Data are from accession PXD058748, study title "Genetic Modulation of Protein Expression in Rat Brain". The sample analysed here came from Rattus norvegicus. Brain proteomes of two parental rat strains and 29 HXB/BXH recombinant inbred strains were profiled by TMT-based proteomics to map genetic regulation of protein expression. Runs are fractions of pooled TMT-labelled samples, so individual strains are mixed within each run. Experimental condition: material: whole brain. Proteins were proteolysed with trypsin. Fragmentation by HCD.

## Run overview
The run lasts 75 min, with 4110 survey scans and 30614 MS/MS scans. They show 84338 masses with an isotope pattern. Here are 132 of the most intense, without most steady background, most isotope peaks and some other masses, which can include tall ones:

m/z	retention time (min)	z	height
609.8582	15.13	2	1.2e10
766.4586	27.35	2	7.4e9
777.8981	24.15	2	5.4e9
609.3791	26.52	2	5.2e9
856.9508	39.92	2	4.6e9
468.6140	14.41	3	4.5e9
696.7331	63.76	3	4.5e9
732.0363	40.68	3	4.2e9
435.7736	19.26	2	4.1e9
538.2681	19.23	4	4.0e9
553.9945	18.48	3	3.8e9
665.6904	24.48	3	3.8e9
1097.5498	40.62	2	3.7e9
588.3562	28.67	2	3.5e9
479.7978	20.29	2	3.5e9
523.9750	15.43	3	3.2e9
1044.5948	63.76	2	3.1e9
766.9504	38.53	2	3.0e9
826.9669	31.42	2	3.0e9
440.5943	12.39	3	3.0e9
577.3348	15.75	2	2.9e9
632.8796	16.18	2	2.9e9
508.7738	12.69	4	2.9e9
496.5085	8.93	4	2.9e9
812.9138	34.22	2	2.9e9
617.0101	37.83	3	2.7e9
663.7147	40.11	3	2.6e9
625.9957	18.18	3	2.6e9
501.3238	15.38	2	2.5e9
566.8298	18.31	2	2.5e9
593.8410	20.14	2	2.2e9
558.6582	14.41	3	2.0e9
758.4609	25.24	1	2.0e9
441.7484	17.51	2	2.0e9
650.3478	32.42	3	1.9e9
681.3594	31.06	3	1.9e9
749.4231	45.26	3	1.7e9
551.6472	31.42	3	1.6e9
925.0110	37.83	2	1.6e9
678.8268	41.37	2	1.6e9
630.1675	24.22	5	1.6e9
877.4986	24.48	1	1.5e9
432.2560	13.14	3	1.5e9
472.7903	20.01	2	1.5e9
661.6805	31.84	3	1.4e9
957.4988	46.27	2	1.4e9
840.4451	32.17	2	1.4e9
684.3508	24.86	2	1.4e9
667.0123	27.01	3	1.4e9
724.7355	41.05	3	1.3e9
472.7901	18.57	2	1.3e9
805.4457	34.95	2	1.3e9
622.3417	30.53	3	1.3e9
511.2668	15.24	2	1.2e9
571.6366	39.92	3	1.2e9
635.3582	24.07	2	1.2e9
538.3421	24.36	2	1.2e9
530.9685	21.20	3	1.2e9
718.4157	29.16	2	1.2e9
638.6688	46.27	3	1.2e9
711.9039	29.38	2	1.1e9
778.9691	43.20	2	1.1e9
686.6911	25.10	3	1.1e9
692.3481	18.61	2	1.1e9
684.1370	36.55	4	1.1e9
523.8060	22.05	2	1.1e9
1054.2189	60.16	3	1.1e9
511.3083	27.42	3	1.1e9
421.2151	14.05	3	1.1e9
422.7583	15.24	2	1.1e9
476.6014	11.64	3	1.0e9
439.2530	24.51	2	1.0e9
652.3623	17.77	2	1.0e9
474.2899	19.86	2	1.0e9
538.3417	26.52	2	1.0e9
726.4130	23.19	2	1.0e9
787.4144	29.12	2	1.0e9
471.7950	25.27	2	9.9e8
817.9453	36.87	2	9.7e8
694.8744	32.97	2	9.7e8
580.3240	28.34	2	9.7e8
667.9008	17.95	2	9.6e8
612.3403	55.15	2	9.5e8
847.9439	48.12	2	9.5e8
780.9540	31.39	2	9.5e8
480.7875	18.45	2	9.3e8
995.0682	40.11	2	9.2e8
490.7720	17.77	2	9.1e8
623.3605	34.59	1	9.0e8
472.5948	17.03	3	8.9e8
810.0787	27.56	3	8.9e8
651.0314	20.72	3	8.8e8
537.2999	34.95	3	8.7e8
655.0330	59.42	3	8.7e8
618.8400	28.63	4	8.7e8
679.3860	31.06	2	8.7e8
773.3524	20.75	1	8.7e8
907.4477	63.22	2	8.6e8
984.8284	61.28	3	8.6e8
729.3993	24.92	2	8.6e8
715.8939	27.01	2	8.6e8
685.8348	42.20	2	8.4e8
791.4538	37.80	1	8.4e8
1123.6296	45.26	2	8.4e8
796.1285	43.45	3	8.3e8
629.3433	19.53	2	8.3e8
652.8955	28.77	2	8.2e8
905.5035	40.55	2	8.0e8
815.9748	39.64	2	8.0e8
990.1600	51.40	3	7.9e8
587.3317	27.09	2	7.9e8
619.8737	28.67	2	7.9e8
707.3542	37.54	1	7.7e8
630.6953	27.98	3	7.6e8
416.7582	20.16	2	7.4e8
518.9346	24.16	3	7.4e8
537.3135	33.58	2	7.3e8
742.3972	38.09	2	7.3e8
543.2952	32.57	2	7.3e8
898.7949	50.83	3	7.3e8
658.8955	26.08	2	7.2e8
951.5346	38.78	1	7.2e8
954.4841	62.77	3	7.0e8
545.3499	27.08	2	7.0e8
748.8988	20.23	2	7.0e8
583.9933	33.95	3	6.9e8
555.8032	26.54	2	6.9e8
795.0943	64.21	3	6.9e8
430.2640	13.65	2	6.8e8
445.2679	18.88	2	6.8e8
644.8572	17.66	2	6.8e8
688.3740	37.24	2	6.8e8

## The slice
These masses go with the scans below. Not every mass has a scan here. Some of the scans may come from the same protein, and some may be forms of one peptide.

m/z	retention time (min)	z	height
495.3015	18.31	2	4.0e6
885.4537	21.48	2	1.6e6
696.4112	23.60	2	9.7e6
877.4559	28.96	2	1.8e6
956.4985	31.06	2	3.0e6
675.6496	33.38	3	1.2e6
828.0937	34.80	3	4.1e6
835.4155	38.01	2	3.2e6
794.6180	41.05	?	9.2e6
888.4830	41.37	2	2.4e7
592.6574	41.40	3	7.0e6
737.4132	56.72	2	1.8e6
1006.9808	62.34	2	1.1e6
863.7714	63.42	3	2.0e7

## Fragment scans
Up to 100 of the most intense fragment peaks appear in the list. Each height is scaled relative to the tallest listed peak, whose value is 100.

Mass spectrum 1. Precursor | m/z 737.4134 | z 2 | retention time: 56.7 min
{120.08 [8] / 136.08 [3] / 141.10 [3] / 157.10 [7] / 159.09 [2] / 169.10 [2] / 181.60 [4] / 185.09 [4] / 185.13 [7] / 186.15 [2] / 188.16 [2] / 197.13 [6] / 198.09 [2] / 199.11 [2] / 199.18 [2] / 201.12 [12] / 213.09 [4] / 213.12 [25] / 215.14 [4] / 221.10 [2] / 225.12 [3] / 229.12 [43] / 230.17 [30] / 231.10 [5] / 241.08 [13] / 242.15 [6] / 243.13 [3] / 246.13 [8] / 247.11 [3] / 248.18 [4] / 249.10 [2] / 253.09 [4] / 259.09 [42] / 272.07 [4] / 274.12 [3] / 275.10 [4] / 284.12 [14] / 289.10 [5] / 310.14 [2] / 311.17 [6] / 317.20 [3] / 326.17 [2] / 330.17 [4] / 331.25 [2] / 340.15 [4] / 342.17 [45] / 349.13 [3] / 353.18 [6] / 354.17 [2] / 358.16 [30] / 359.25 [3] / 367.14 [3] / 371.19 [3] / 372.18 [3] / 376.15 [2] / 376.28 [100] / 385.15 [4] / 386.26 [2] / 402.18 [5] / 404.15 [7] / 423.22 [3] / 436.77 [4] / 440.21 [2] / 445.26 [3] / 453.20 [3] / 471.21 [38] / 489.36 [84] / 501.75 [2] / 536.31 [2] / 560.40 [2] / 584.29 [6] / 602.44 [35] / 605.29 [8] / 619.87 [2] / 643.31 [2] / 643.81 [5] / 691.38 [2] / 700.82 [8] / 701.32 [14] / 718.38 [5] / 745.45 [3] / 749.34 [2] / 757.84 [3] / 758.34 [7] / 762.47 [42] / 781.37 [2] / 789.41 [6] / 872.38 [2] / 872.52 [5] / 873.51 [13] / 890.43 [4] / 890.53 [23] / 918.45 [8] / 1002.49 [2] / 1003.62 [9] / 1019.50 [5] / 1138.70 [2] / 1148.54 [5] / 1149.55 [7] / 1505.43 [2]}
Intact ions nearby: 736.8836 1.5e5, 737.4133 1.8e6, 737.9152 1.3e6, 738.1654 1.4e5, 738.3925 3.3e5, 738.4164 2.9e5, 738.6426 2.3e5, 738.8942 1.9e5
Peak annotations: 376.28 y1, 489.36 y2, 342.17 b3, 229.12 int. VE, 259.09 int. EE, 762.47 y4, 471.21 b4, 602.44 y3, 358.16 int. VEE, 230.17 tag ion, 213.12 b2, 890.53 y5, 873.51 y5-NH3, 241.08 int. EE-H2O, 201.12 int. VE-CO, 1003.62 y6, 246.13 int. C[Carbamidomethyl]I-CO, 185.13 a2, 584.29 b5, 242.15 int. LQ, 353.18 int. ELQ-H2O, 289.10 int. QC[Carbamidomethyl], 402.18 int. LQC[Carbamidomethyl], 231.10 int. EE-CO, 340.15 int. VEE-H2O, 215.14 int. EL-CO, 274.12 int. C[Carbamidomethyl]I, 225.12 int. EL-H2O, 372.18 int. EEL, 371.19 int. ELQ, 243.13 int. EL, 359.25 y1-NH3, 745.45 y4-NH3, 453.20 b4-H2O, 354.17 int. EEL-H2O, 872.38 b7
Leading candidate: [Acetyl]-AVEELQC[Carbamidomethyl]IIK[TMT6plex]
Estimated confidence: confident
Protein: FKBP-associated protein, isoform CRA_a (Glmn, A6KPI8)

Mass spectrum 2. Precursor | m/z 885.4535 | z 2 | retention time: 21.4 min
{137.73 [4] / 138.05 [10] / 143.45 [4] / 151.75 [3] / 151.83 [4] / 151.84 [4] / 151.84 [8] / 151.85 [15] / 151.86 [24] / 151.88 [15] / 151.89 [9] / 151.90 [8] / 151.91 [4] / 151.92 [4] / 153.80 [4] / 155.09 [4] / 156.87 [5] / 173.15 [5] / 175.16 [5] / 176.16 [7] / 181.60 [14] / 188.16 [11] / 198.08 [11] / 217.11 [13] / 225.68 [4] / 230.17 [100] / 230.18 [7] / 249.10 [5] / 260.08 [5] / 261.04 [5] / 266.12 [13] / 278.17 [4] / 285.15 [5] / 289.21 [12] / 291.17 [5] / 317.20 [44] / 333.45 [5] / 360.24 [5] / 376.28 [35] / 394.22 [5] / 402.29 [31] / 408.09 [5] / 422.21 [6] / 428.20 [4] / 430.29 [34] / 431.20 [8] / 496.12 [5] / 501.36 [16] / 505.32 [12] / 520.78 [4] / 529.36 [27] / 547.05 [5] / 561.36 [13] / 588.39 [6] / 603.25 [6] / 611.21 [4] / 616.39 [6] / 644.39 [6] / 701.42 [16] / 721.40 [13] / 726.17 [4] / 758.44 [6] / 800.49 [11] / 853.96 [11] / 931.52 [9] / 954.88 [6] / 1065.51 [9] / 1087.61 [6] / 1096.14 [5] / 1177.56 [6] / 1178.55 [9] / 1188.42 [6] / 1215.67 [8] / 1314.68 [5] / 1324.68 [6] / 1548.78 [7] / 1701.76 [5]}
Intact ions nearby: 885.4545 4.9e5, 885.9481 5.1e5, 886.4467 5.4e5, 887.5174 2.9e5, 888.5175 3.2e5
Peak annotations: 230.17 tag ion, 317.20 b1, 376.28 y1, 430.29 b2, 402.29 a2, 529.36 b3, 501.36 a3, 721.40 y4, 505.32 y2, 289.21 a1, 1178.55 y9-CH4SO isotope, 1177.56 y9-CH4SO, 616.39 b4, 588.39 a4
Leading candidate: [TMT6plex]-SLVSM[Oxidation]GNDSEEK[TMT6plex]
Estimated confidence: confident
Protein: Zinc finger ZZ-type and EF-hand domain containing 1 (Zzef1, D3ZG78)

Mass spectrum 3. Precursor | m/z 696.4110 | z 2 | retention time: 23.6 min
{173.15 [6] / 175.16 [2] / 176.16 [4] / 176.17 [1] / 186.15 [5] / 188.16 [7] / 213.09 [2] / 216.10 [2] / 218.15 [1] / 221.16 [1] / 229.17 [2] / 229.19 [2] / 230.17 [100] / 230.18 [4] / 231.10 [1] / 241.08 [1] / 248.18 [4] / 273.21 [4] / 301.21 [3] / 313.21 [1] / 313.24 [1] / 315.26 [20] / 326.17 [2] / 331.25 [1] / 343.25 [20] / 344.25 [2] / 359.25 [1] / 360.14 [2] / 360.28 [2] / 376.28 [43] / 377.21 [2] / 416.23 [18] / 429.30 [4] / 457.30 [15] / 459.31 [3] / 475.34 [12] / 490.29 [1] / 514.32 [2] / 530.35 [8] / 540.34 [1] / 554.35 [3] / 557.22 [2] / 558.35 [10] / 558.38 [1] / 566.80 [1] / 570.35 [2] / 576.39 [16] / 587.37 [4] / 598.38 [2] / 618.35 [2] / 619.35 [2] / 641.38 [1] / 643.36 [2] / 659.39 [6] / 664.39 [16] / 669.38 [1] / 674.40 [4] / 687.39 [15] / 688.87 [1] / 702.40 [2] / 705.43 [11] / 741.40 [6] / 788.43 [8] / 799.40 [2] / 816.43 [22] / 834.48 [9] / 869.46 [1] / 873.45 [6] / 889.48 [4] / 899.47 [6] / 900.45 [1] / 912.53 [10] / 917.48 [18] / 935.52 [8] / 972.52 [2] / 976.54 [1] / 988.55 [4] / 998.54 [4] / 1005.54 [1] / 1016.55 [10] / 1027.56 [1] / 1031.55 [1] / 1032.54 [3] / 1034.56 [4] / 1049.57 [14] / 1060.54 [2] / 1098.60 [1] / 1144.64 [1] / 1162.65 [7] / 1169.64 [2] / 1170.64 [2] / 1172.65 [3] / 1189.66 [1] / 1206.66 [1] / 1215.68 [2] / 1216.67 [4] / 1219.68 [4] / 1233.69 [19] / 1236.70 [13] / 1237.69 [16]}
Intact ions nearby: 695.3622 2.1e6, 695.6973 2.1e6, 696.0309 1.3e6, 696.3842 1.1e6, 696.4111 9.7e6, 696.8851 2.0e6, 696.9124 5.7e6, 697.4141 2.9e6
Peak annotations: 230.17 tag ion, 376.28 y1, 816.43 b5, 315.26 a1, 343.25 b1, 917.48 b6, 576.39 y3, 457.30 b2, 687.39 b4, 1049.57 y7, 475.34 y2, 705.43 y4, 558.35 b3, 1016.55 b7, 834.48 y5, 935.52 y6, 530.35 a3, 788.43 a5, 899.47 b6-H2O, 659.39 a4, 889.48 a6, 429.30 a2, 988.55 a7, 998.54 b7-H2O, 1032.54 y7-NH3, 216.10 int. NT, 213.09 int. TE-H2O, 360.14 int. TEE, 799.40 b5-NH3, 1031.55 y7-H2O, 558.38 y3-H2O, 359.25 y1-NH3, 231.10 int. TE, 669.38 b4-H2O, 540.34 b3-H2O, 900.45 b6-NH3
Leading candidate: [TMT6plex]-LNTEETVK[TMT6plex]
Estimated confidence: confident
Protein: Phosphatidylinositol 4,5-bisphosphate 3-kinase catalytic subunit beta isoform (Pik3cb, Q9Z1L0)

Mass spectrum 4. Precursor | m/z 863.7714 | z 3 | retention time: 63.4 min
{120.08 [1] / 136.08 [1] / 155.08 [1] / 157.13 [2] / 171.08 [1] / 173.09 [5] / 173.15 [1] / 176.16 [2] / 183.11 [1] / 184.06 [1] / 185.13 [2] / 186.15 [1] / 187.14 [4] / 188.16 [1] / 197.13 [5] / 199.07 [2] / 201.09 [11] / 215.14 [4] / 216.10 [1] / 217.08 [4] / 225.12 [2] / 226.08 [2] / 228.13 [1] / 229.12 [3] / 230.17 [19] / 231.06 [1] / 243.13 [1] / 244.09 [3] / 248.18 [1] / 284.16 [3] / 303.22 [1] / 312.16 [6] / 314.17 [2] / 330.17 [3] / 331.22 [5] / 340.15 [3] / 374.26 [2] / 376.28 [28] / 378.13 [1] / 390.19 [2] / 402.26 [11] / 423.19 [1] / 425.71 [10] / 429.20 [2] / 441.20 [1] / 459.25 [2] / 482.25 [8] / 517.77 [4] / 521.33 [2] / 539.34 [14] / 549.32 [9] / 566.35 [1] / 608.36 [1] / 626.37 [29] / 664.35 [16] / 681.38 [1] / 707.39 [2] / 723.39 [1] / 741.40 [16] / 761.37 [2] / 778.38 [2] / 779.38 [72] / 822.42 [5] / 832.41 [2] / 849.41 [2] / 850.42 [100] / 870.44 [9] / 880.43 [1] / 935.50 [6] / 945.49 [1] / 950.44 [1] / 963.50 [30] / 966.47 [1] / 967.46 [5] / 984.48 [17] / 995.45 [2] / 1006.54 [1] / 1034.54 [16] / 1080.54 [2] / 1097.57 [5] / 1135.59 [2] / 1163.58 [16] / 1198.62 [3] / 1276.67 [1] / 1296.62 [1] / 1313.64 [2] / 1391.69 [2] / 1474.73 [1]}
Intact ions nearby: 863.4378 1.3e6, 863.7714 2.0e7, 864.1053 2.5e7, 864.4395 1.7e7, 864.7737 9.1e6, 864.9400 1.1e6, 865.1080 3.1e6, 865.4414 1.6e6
Peak annotations: 850.42 b6, 779.38 b5, 963.50 b7, 626.37 y3, 376.28 y1, 230.17 tag ion, 984.48 y6, 1163.58 b9, 1034.54 b8, 741.40 y4, 664.35 b4, 539.34 y2, 201.09 int. AE, 402.26 b2, 549.32 b3, 870.44 y5, 935.50 a7, 312.16 int. LDT-H2O, 331.22 b1, 967.46 y6-NH3, 1097.57 y7, 173.09 int. AE-CO, 822.42 a6, 197.13 int. TL-H2O, 217.08 int. DT, 187.14 int. TL-CO, 215.14 int. TL, 229.12 int. LD, 244.09 int. NE, 330.17 int. LDT, 1198.62 y8, 225.12 int. EL-H2O, 1313.64 y9, 314.17 int. IAE, 429.20 int. AELD, 521.33 a3, 199.07 int. DT-H2O, 1135.59 a9, 374.26 a2, 832.41 b6-H2O, 226.08 int. NE-H2O, 761.37 b5-H2O, 1080.54 y7-NH3, 157.13 int. AI-CO, 1391.69 b11, 185.13 int. AI, 303.22 a1, 1276.67 b10, 216.10 int. NE-CO, 945.49 b7-H2O, 1006.54 a8, 136.08 immonium Y, 120.08 immonium F, 608.36 y3-H2O, 378.13 int. FDD, 723.39 y4-H2O, 243.13 int. EL, 966.47 y6-H2O, 231.06 int. DD, 1296.62 y9-NH3, 228.13 int. LN, 1474.73 b12-H2O
Leading candidate: [TMT6plex]-TAFDDAIAELDTLNEDSYK[TMT6plex]
Estimated confidence: confident
Protein: 14-3-3 protein gamma (Ywhag, P61983)

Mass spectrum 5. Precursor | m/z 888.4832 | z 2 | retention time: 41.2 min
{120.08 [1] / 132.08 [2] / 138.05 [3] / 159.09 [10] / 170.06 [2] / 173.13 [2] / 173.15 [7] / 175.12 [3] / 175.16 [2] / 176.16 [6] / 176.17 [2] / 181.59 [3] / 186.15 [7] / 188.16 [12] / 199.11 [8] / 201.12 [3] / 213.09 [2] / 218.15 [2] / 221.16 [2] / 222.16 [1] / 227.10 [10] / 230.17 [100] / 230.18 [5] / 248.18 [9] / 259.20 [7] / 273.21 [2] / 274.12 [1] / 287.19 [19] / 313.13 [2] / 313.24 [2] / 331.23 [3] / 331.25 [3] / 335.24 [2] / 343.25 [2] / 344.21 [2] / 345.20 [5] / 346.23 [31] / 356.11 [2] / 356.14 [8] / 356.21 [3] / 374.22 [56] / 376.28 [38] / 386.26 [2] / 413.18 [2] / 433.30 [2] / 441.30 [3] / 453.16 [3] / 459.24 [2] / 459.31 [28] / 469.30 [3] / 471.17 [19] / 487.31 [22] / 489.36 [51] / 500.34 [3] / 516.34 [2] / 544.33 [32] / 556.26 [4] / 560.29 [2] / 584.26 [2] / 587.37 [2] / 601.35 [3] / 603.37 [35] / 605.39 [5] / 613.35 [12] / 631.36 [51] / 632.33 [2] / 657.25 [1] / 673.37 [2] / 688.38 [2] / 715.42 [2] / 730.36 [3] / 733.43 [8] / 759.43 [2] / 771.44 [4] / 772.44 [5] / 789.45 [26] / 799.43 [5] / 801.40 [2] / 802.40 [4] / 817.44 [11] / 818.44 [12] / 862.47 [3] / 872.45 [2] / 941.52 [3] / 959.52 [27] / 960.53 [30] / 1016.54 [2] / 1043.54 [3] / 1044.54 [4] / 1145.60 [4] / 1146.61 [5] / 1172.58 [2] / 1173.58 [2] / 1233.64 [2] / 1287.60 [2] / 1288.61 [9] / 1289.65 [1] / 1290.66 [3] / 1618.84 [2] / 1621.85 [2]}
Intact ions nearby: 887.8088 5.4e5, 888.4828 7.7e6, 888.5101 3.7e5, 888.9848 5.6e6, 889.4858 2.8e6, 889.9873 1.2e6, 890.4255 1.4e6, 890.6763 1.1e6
Peak annotations: 230.17 tag ion, 374.22 b2, 489.36 y2, 631.36 b5, 376.28 y1, 603.37 a5, 544.33 b4, 346.23 a2, 960.53 y6 isotope, 459.31 a3, 959.52 y6, 789.45 a6, 487.31 b3, 287.19 b1, 471.17 int. PEED, 613.35 b5-H2O, 818.44 b6 isotope, 817.44 b6, 159.09 immonium W, 227.10 int. PE, 733.43 y4, 356.14 int. PEE, 199.11 int. PE-CO, 259.20 a1, 799.43 b6-H2O, 1146.61 y7 isotope, 1145.60 y7, 1044.54 b8 isotope, 862.47 y5, 941.52 y6-H2O, 356.21 b2-H2O, 1043.54 b8, 201.12 int. SI, 469.30 b3-H2O, 1287.60 b10, 584.26 int. PEEDL, 516.34 a4, 715.42 y4-H2O, 173.13 int. SI-CO, 1173.58 b9 isotope, 413.18 int. WPE, 1172.58 b9, 1289.65 y9, 274.12 int. SW
Leading candidate: [TMT6plex]-GSIGSWPEEDLK[TMT6plex]
Estimated confidence: confident
Protein: Mevalonate kinase (Mvk, P17256)

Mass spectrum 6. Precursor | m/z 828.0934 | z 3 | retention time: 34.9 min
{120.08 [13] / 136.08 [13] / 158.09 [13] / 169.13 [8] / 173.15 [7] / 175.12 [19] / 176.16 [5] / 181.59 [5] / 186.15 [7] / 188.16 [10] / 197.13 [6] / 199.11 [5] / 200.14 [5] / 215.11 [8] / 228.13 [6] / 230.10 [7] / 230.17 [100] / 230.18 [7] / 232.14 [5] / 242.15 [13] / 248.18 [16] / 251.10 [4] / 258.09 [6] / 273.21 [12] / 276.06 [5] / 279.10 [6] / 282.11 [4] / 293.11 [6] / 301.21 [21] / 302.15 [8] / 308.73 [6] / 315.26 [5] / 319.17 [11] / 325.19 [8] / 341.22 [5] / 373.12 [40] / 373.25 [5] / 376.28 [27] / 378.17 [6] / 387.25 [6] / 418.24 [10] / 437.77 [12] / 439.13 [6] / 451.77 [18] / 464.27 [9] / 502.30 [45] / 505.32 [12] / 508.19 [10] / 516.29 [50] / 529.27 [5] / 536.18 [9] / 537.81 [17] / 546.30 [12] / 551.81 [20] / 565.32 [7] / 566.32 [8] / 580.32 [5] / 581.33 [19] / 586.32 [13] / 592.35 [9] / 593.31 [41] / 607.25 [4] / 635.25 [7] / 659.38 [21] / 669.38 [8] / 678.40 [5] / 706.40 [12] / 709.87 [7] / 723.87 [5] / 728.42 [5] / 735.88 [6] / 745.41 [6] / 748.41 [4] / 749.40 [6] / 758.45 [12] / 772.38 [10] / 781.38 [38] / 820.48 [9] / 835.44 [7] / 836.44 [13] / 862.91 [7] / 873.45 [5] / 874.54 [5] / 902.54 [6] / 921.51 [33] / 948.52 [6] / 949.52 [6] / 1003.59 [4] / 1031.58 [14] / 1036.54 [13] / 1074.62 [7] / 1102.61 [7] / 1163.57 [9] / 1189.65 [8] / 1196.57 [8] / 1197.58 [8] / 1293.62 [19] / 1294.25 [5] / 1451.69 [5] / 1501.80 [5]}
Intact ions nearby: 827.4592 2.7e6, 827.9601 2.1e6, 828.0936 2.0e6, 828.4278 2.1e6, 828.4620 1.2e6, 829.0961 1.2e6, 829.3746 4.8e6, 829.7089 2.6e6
Peak annotations: 230.17 tag ion, 516.29 b5++, 373.12 int. PC[Carbamidomethyl]D, 781.38 b10++, 921.51 y8, 659.38 y6, 551.81 b6++, 175.12 y1, 1293.62 y11, 451.77 b4++, 1031.58 b5, 1036.54 y9, 586.32 b7-H2O++, 158.09 y1-NH3, 136.08 immonium Y, 546.30 y5, 758.45 y7, 319.17 y3, 418.24 y4, 772.38 b10-H2O++, 536.18 int. PC[Carbamidomethyl]DY, 302.15 y3-NH3, 215.11 y2-NH3, 1189.65 b7, 1197.58 y10 isotope, 1196.57 y10, 635.25 int. PC[Carbamidomethyl]DYV, 1074.62 a6, 862.91 b11++, 1102.61 b6, 439.13 int. C[Carbamidomethyl]DY, 378.17 int. DYV, 902.54 b4, 387.25 b3++, 341.22 int. VLQ, 723.87 b9++, 874.54 a4, 1451.69 y13, 232.14 y2, 529.27 y5-NH3, 1003.59 a5
Leading candidate: [TMT6plex]-GK[TMT6plex]EEEASPC[Carbamidomethyl]DYVLQVSGR
Estimated confidence: confident
Protein: Phosphatidylinositol 4,5-bisphosphate 3-kinase catalytic subunit beta isoform (Pik3cb, Q9Z1L0)
Likely co-fragmented peptide: [TMT6plex]-AYEILSNEEK[TMT6plex], 2+, precursor 827.46. Ions: 376.28 y1, 464.27 b2, 505.32 y2, 593.31 b3, 706.40 b4, 748.41 y4, 835.44 y5, 948.52 y6

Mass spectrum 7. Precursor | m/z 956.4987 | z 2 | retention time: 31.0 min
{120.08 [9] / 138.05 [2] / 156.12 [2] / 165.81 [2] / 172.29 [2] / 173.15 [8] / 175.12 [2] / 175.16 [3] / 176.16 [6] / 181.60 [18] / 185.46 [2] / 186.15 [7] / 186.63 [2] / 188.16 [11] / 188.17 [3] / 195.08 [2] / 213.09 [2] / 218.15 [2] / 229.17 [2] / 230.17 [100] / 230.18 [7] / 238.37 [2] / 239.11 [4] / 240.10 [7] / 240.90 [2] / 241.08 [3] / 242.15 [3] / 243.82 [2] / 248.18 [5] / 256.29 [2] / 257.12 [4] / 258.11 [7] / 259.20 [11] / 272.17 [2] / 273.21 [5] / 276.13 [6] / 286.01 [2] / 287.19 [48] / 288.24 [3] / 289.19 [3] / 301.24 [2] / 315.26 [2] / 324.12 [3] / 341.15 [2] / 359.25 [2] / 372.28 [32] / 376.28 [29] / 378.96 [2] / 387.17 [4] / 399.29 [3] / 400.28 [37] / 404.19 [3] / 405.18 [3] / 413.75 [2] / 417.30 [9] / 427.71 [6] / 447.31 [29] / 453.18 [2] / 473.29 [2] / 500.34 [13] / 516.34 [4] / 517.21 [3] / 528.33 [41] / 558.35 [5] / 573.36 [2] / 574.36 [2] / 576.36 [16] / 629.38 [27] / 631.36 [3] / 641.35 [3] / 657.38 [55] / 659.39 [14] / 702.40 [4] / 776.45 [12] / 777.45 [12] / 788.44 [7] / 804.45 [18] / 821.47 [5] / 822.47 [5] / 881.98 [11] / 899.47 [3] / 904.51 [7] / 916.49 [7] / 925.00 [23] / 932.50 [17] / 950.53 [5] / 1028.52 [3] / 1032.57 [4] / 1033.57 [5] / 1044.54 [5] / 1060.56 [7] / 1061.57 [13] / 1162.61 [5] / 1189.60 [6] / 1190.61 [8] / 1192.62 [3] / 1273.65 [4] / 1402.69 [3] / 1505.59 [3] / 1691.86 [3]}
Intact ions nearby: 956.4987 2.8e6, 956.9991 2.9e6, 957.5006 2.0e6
Peak annotations: 230.17 tag ion, 657.38 b4, 287.19 b1, 528.33 b3, 400.28 b2, 372.28 a2, 376.28 y1, 447.31 y2, 629.38 a4, 804.45 b5, 932.50 b6, 576.36 y3, 659.39 y4-CH4SO, 500.34 a3, 776.45 a5, 259.20 a1, 120.08 immonium F, 788.44 y5-CH4SO, 904.51 a6, 1060.56 b7, 916.49 y6-CH4SO, 258.11 int. QE, 240.10 int. QE-H2O, 276.13 int. FQ, 1189.60 b8, 1033.57 a7 isotope, 558.35 y3-H2O, 1032.57 a7, 387.17 int. QEF-H2O, 257.12 int. QQ, 242.15 int. LQ, 404.19 int. FQQ, 405.18 int. QEF, 359.25 y1-NH3
Leading candidate: [TMT6plex]-GLQEFQQEM[Oxidation]EAK[TMT6plex]
Estimated confidence: confident
Protein: Phosphatidylinositol-3,4,5-trisphosphate-dependent Rac exchange factor 2 (Prex2, A0ABK0L6V7)

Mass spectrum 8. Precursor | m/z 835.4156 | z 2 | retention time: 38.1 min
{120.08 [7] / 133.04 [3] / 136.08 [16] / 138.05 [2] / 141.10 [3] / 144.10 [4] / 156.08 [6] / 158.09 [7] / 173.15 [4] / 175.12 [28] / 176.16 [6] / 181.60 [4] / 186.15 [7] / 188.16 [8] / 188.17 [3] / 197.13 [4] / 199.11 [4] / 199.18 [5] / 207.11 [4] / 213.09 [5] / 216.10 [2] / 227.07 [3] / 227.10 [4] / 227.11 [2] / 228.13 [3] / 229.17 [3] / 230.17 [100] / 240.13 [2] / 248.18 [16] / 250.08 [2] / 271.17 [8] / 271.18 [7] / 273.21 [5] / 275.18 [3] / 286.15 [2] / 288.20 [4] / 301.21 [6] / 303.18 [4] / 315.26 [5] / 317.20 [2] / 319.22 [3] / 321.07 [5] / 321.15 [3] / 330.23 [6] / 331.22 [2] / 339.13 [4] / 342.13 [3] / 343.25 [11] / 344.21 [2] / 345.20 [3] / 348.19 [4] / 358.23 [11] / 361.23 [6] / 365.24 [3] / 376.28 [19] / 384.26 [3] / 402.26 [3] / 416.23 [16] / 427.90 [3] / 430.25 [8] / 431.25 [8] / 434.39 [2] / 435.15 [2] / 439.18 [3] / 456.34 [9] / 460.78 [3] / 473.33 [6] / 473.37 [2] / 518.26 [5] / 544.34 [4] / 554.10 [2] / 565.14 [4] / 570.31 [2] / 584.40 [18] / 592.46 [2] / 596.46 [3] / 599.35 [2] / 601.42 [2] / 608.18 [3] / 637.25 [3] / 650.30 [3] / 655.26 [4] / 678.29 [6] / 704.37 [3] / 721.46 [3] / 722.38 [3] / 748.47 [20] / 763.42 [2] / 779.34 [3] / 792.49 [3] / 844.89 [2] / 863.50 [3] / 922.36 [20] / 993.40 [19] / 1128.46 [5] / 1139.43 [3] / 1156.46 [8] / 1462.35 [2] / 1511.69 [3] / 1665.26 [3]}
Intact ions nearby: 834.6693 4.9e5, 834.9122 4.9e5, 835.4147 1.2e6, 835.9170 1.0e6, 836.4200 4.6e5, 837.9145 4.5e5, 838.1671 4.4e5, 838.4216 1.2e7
Peak annotations: 230.17 tag ion, 175.12 y1, 922.36 b5, 748.47 y6, 993.40 b6, 136.08 immonium Y, 358.23 b1, 1156.46 b7, 158.09 y1-NH3, 271.18 y2-NH3, 330.23 a1, 678.29 b3, 1128.46 a7, 518.26 b2, 348.19 int. AYL, 565.14 int. C[Carbamidomethyl]C[Carbamidomethyl]ED, 288.20 y2, 863.50 y7, 650.30 a3, 1139.43 b7-NH3, 384.26 y3-NH3, 133.04 immonium C(cam)
Leading candidate: [TMT6plex]-QC[Carbamidomethyl]C[Carbamidomethyl]EDAYLILR
Estimated confidence: confident
Protein: Phosphatidylinositol 4,5-bisphosphate 3-kinase catalytic subunit beta isoform (Pik3cb, Q9Z1L0)

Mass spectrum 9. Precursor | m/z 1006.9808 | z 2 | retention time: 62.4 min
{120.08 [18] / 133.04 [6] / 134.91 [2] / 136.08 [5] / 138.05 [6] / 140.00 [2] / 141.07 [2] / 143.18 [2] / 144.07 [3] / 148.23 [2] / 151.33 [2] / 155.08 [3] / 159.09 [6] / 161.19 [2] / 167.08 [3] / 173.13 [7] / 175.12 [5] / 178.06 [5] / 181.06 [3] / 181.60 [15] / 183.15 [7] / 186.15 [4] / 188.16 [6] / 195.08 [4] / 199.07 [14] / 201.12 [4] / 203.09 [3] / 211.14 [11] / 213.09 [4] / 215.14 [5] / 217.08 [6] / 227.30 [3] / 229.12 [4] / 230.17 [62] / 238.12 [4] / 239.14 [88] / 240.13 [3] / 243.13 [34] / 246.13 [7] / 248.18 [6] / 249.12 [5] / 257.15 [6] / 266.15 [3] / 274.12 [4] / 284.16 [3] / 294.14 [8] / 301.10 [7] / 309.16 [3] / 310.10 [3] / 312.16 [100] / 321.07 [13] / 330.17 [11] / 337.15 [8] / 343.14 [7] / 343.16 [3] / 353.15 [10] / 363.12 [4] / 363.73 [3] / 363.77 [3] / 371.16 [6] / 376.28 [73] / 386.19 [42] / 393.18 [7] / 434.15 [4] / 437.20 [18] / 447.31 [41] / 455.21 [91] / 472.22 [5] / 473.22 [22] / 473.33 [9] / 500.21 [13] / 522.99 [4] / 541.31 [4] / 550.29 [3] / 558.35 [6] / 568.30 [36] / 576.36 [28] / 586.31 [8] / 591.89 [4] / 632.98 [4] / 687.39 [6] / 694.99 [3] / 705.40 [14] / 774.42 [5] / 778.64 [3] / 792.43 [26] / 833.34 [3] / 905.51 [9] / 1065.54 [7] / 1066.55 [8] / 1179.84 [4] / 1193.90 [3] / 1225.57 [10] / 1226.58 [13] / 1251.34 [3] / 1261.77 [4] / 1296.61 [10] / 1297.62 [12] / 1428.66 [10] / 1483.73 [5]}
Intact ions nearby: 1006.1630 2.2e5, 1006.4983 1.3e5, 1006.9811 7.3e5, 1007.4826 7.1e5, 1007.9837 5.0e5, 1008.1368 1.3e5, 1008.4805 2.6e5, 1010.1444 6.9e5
Peak annotations: 312.16 int. LES-H2O, 455.21 b4-H2O, 239.14 b2-H2O, 376.28 y1, 230.17 tag ion, 386.19 b3, 447.31 y2, 568.30 b5-H2O, 243.13 int. LE, 576.36 y3, 792.43 y5, 473.22 b4, 705.40 y4, 199.07 int. ES-H2O, 1226.58 y8 isotope, 321.07 int. C[Carbamidomethyl]C[Carbamidomethyl], 1297.62 y9 isotope, 330.17 int. LES, 1296.61 y9, 1225.57 y8, 905.51 y6, 586.31 b5, 1066.55 y7 isotope, 1065.54 y7, 173.13 int. SI-CO, 246.13 int. C[Carbamidomethyl]L-CO, 133.04 immonium C(cam), 558.35 y3-H2O, 257.15 b2, 217.08 int. ES, 687.39 y4-H2O, 215.14 int. LE-CO, 774.42 y5-H2O, 274.12 int. C[Carbamidomethyl]L, 434.15 int. C[Carbamidomethyl]C[Carbamidomethyl]L, 201.12 int. SI, 363.12 int. MAC[Carbamidomethyl], 203.09 int. MA, 144.07 b1
Leading candidate: [Acetyl]-TLESIMAC[Carbamidomethyl]C[Carbamidomethyl]LSEEAK[TMT6plex]
Estimated confidence: confident
Protein: Guanine nucleotide-binding protein G(q) subunit alpha (Gnaq, P82471)

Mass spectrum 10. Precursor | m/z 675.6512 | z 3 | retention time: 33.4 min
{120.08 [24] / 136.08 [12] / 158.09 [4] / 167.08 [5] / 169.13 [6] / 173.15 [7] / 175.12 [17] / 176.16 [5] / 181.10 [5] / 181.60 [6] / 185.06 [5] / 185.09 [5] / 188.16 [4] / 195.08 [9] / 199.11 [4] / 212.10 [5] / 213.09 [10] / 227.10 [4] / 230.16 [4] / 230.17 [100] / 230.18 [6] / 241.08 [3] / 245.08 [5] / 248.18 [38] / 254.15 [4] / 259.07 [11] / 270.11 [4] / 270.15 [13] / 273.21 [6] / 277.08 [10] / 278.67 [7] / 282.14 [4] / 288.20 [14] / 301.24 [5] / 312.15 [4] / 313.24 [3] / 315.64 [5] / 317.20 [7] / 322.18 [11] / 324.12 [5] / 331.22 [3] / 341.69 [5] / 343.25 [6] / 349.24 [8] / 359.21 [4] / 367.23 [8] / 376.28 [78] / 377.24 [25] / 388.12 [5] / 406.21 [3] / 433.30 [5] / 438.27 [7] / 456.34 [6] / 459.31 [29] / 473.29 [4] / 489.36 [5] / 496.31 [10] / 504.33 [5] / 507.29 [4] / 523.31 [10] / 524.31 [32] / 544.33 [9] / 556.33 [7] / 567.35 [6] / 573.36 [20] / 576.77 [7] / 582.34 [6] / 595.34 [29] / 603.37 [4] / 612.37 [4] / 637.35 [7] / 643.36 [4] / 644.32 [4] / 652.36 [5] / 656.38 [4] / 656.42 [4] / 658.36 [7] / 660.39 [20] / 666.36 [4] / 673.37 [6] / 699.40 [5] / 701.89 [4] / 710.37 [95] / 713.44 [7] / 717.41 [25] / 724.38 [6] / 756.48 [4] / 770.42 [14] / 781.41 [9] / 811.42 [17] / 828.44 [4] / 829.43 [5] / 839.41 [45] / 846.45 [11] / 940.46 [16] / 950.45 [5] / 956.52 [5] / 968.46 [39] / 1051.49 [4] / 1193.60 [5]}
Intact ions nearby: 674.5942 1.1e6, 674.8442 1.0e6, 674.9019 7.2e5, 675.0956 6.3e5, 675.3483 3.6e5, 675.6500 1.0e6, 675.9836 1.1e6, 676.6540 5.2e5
Peak annotations: 230.17 tag ion, 710.37 b4, 376.28 y1, 839.41 b5, 968.46 b6, 524.31 b2, 459.31 y2-CH4SO, 595.34 b3, 717.41 y5-CH4SO, 377.24 b1, 120.08 immonium F, 660.39 y4-CH4SO, 573.36 y3-CH4SO, 811.42 a5, 940.46 a6, 846.45 y6-CH4SO, 523.31 y2, 496.31 a2, 781.41 y5, 349.24 a1, 637.35 y3, 567.35 a3, 724.38 y4, 950.45 b6-H2O, 1051.49 b7-CH4SO
Leading candidate: [TMT6plex]-FFADEEM[Oxidation]EGSNM[Oxidation]K[TMT6plex]
Estimated confidence: confident
Protein: Phosphatidylinositol-3,4,5-trisphosphate-dependent Rac exchange factor 2 (Prex2, A0ABK0L6V7)

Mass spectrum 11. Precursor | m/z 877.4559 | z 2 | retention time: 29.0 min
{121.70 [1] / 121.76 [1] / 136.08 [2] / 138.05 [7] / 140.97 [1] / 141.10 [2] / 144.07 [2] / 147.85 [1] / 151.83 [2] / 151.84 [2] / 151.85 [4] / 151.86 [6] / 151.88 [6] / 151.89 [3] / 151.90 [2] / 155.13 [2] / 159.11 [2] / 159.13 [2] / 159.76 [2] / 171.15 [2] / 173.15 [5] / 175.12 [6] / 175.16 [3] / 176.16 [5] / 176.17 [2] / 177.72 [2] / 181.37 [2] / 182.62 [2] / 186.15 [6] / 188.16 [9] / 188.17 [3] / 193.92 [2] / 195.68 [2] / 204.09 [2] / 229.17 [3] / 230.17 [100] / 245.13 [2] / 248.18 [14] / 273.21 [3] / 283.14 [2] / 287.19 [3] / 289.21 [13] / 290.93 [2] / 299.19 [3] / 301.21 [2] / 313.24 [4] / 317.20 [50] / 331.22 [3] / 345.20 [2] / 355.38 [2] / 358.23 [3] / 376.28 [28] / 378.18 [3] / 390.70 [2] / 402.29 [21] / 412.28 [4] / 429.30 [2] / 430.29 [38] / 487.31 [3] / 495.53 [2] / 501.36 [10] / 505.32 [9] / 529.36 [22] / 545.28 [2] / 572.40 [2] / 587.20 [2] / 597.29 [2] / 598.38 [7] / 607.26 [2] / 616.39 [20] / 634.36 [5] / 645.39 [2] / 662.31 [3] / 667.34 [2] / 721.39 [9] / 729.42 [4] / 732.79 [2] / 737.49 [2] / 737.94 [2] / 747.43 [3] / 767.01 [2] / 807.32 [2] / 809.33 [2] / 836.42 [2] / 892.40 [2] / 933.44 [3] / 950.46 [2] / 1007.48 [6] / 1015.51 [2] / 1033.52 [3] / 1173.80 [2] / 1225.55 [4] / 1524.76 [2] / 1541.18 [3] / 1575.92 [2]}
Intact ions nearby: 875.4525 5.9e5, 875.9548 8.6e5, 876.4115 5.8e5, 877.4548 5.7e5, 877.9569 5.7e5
Compared with scan 2, the neutral mass is about 16.00 Da lighter. Recurring here: scan 2's b1, b2, b3, b4, y1, y2 and y4.
Peak annotations: 230.17 tag ion, 317.20 b1, 430.29 b2, 376.28 y1, 529.36 b3, 402.29 a2, 616.39 b4, 289.21 a1, 501.36 a3, 721.39 y4, 505.32 y2, 598.38 b4-H2O, 1007.48 y7, 634.36 y3, 729.42 b5-H2O, 412.28 b2-H2O, 1225.55 y9, 1033.52 b8, 933.44 y6-NH3, 747.43 b5, 487.31 y2-H2O, 836.42 y5, 950.46 y6, 1015.51 b8-H2O
Leading candidate: [TMT6plex]-SLVSMGNDSEEK[TMT6plex]
Estimated confidence: confident
Protein: Zinc finger ZZ-type and EF-hand domain containing 1 (Zzef1, D3ZG78)

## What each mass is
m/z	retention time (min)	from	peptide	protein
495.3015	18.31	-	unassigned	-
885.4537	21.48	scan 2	[TMT6plex]-SLVSM[Oxidation]GNDSEEK[TMT6plex]	Zzef1
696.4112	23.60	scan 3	[TMT6plex]-LNTEETVK[TMT6plex]	Pik3cb
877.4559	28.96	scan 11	[TMT6plex]-SLVSMGNDSEEK[TMT6plex]	Zzef1
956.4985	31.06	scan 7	[TMT6plex]-GLQEFQQEM[Oxidation]EAK[TMT6plex]	Prex2
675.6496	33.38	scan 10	[TMT6plex]-FFADEEM[Oxidation]EGSNM[Oxidation]K[TMT6plex]	Prex2
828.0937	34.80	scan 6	[TMT6plex]-GK[TMT6plex]EEEASPC[Carbamidomethyl]DYVLQVSGR	Pik3cb
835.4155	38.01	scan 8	[TMT6plex]-QC[Carbamidomethyl]C[Carbamidomethyl]EDAYLILR	Pik3cb
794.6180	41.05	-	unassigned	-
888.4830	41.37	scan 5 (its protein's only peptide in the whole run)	[TMT6plex]-GSIGSWPEEDLK[TMT6plex]	Mvk (rests on one peptide)
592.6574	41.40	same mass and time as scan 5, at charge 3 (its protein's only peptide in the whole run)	[TMT6plex]-GSIGSWPEEDLK[TMT6plex]	Mvk (rests on one peptide)
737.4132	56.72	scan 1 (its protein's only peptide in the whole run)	[Acetyl]-AVEELQC[Carbamidomethyl]IIK[TMT6plex]	Glmn (rests on one peptide)
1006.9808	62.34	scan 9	[Acetyl]-TLESIMAC[Carbamidomethyl]C[Carbamidomethyl]LSEEAK[TMT6plex]	Gnaq
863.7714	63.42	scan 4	[TMT6plex]-TAFDDAIAELDTLNEDSYK[TMT6plex]	Ywhag

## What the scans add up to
- Scans 3, 6 and 8: 3 peptides of Phosphatidylinositol 4,5-bisphosphate 3-kinase catalytic subunit beta isoform (Pik3cb, Q9Z1L0). These scans cover residues 236-253, 343-350 and 984-994 of its 1070 residues.
- Scans 7 and 10: 2 peptides of Phosphatidylinositol-3,4,5-trisphosphate-dependent Rac exchange factor 2 (Prex2, A0ABK0L6V7). These scans cover residues 555-567 and 1188-1199 of its 1598 residues.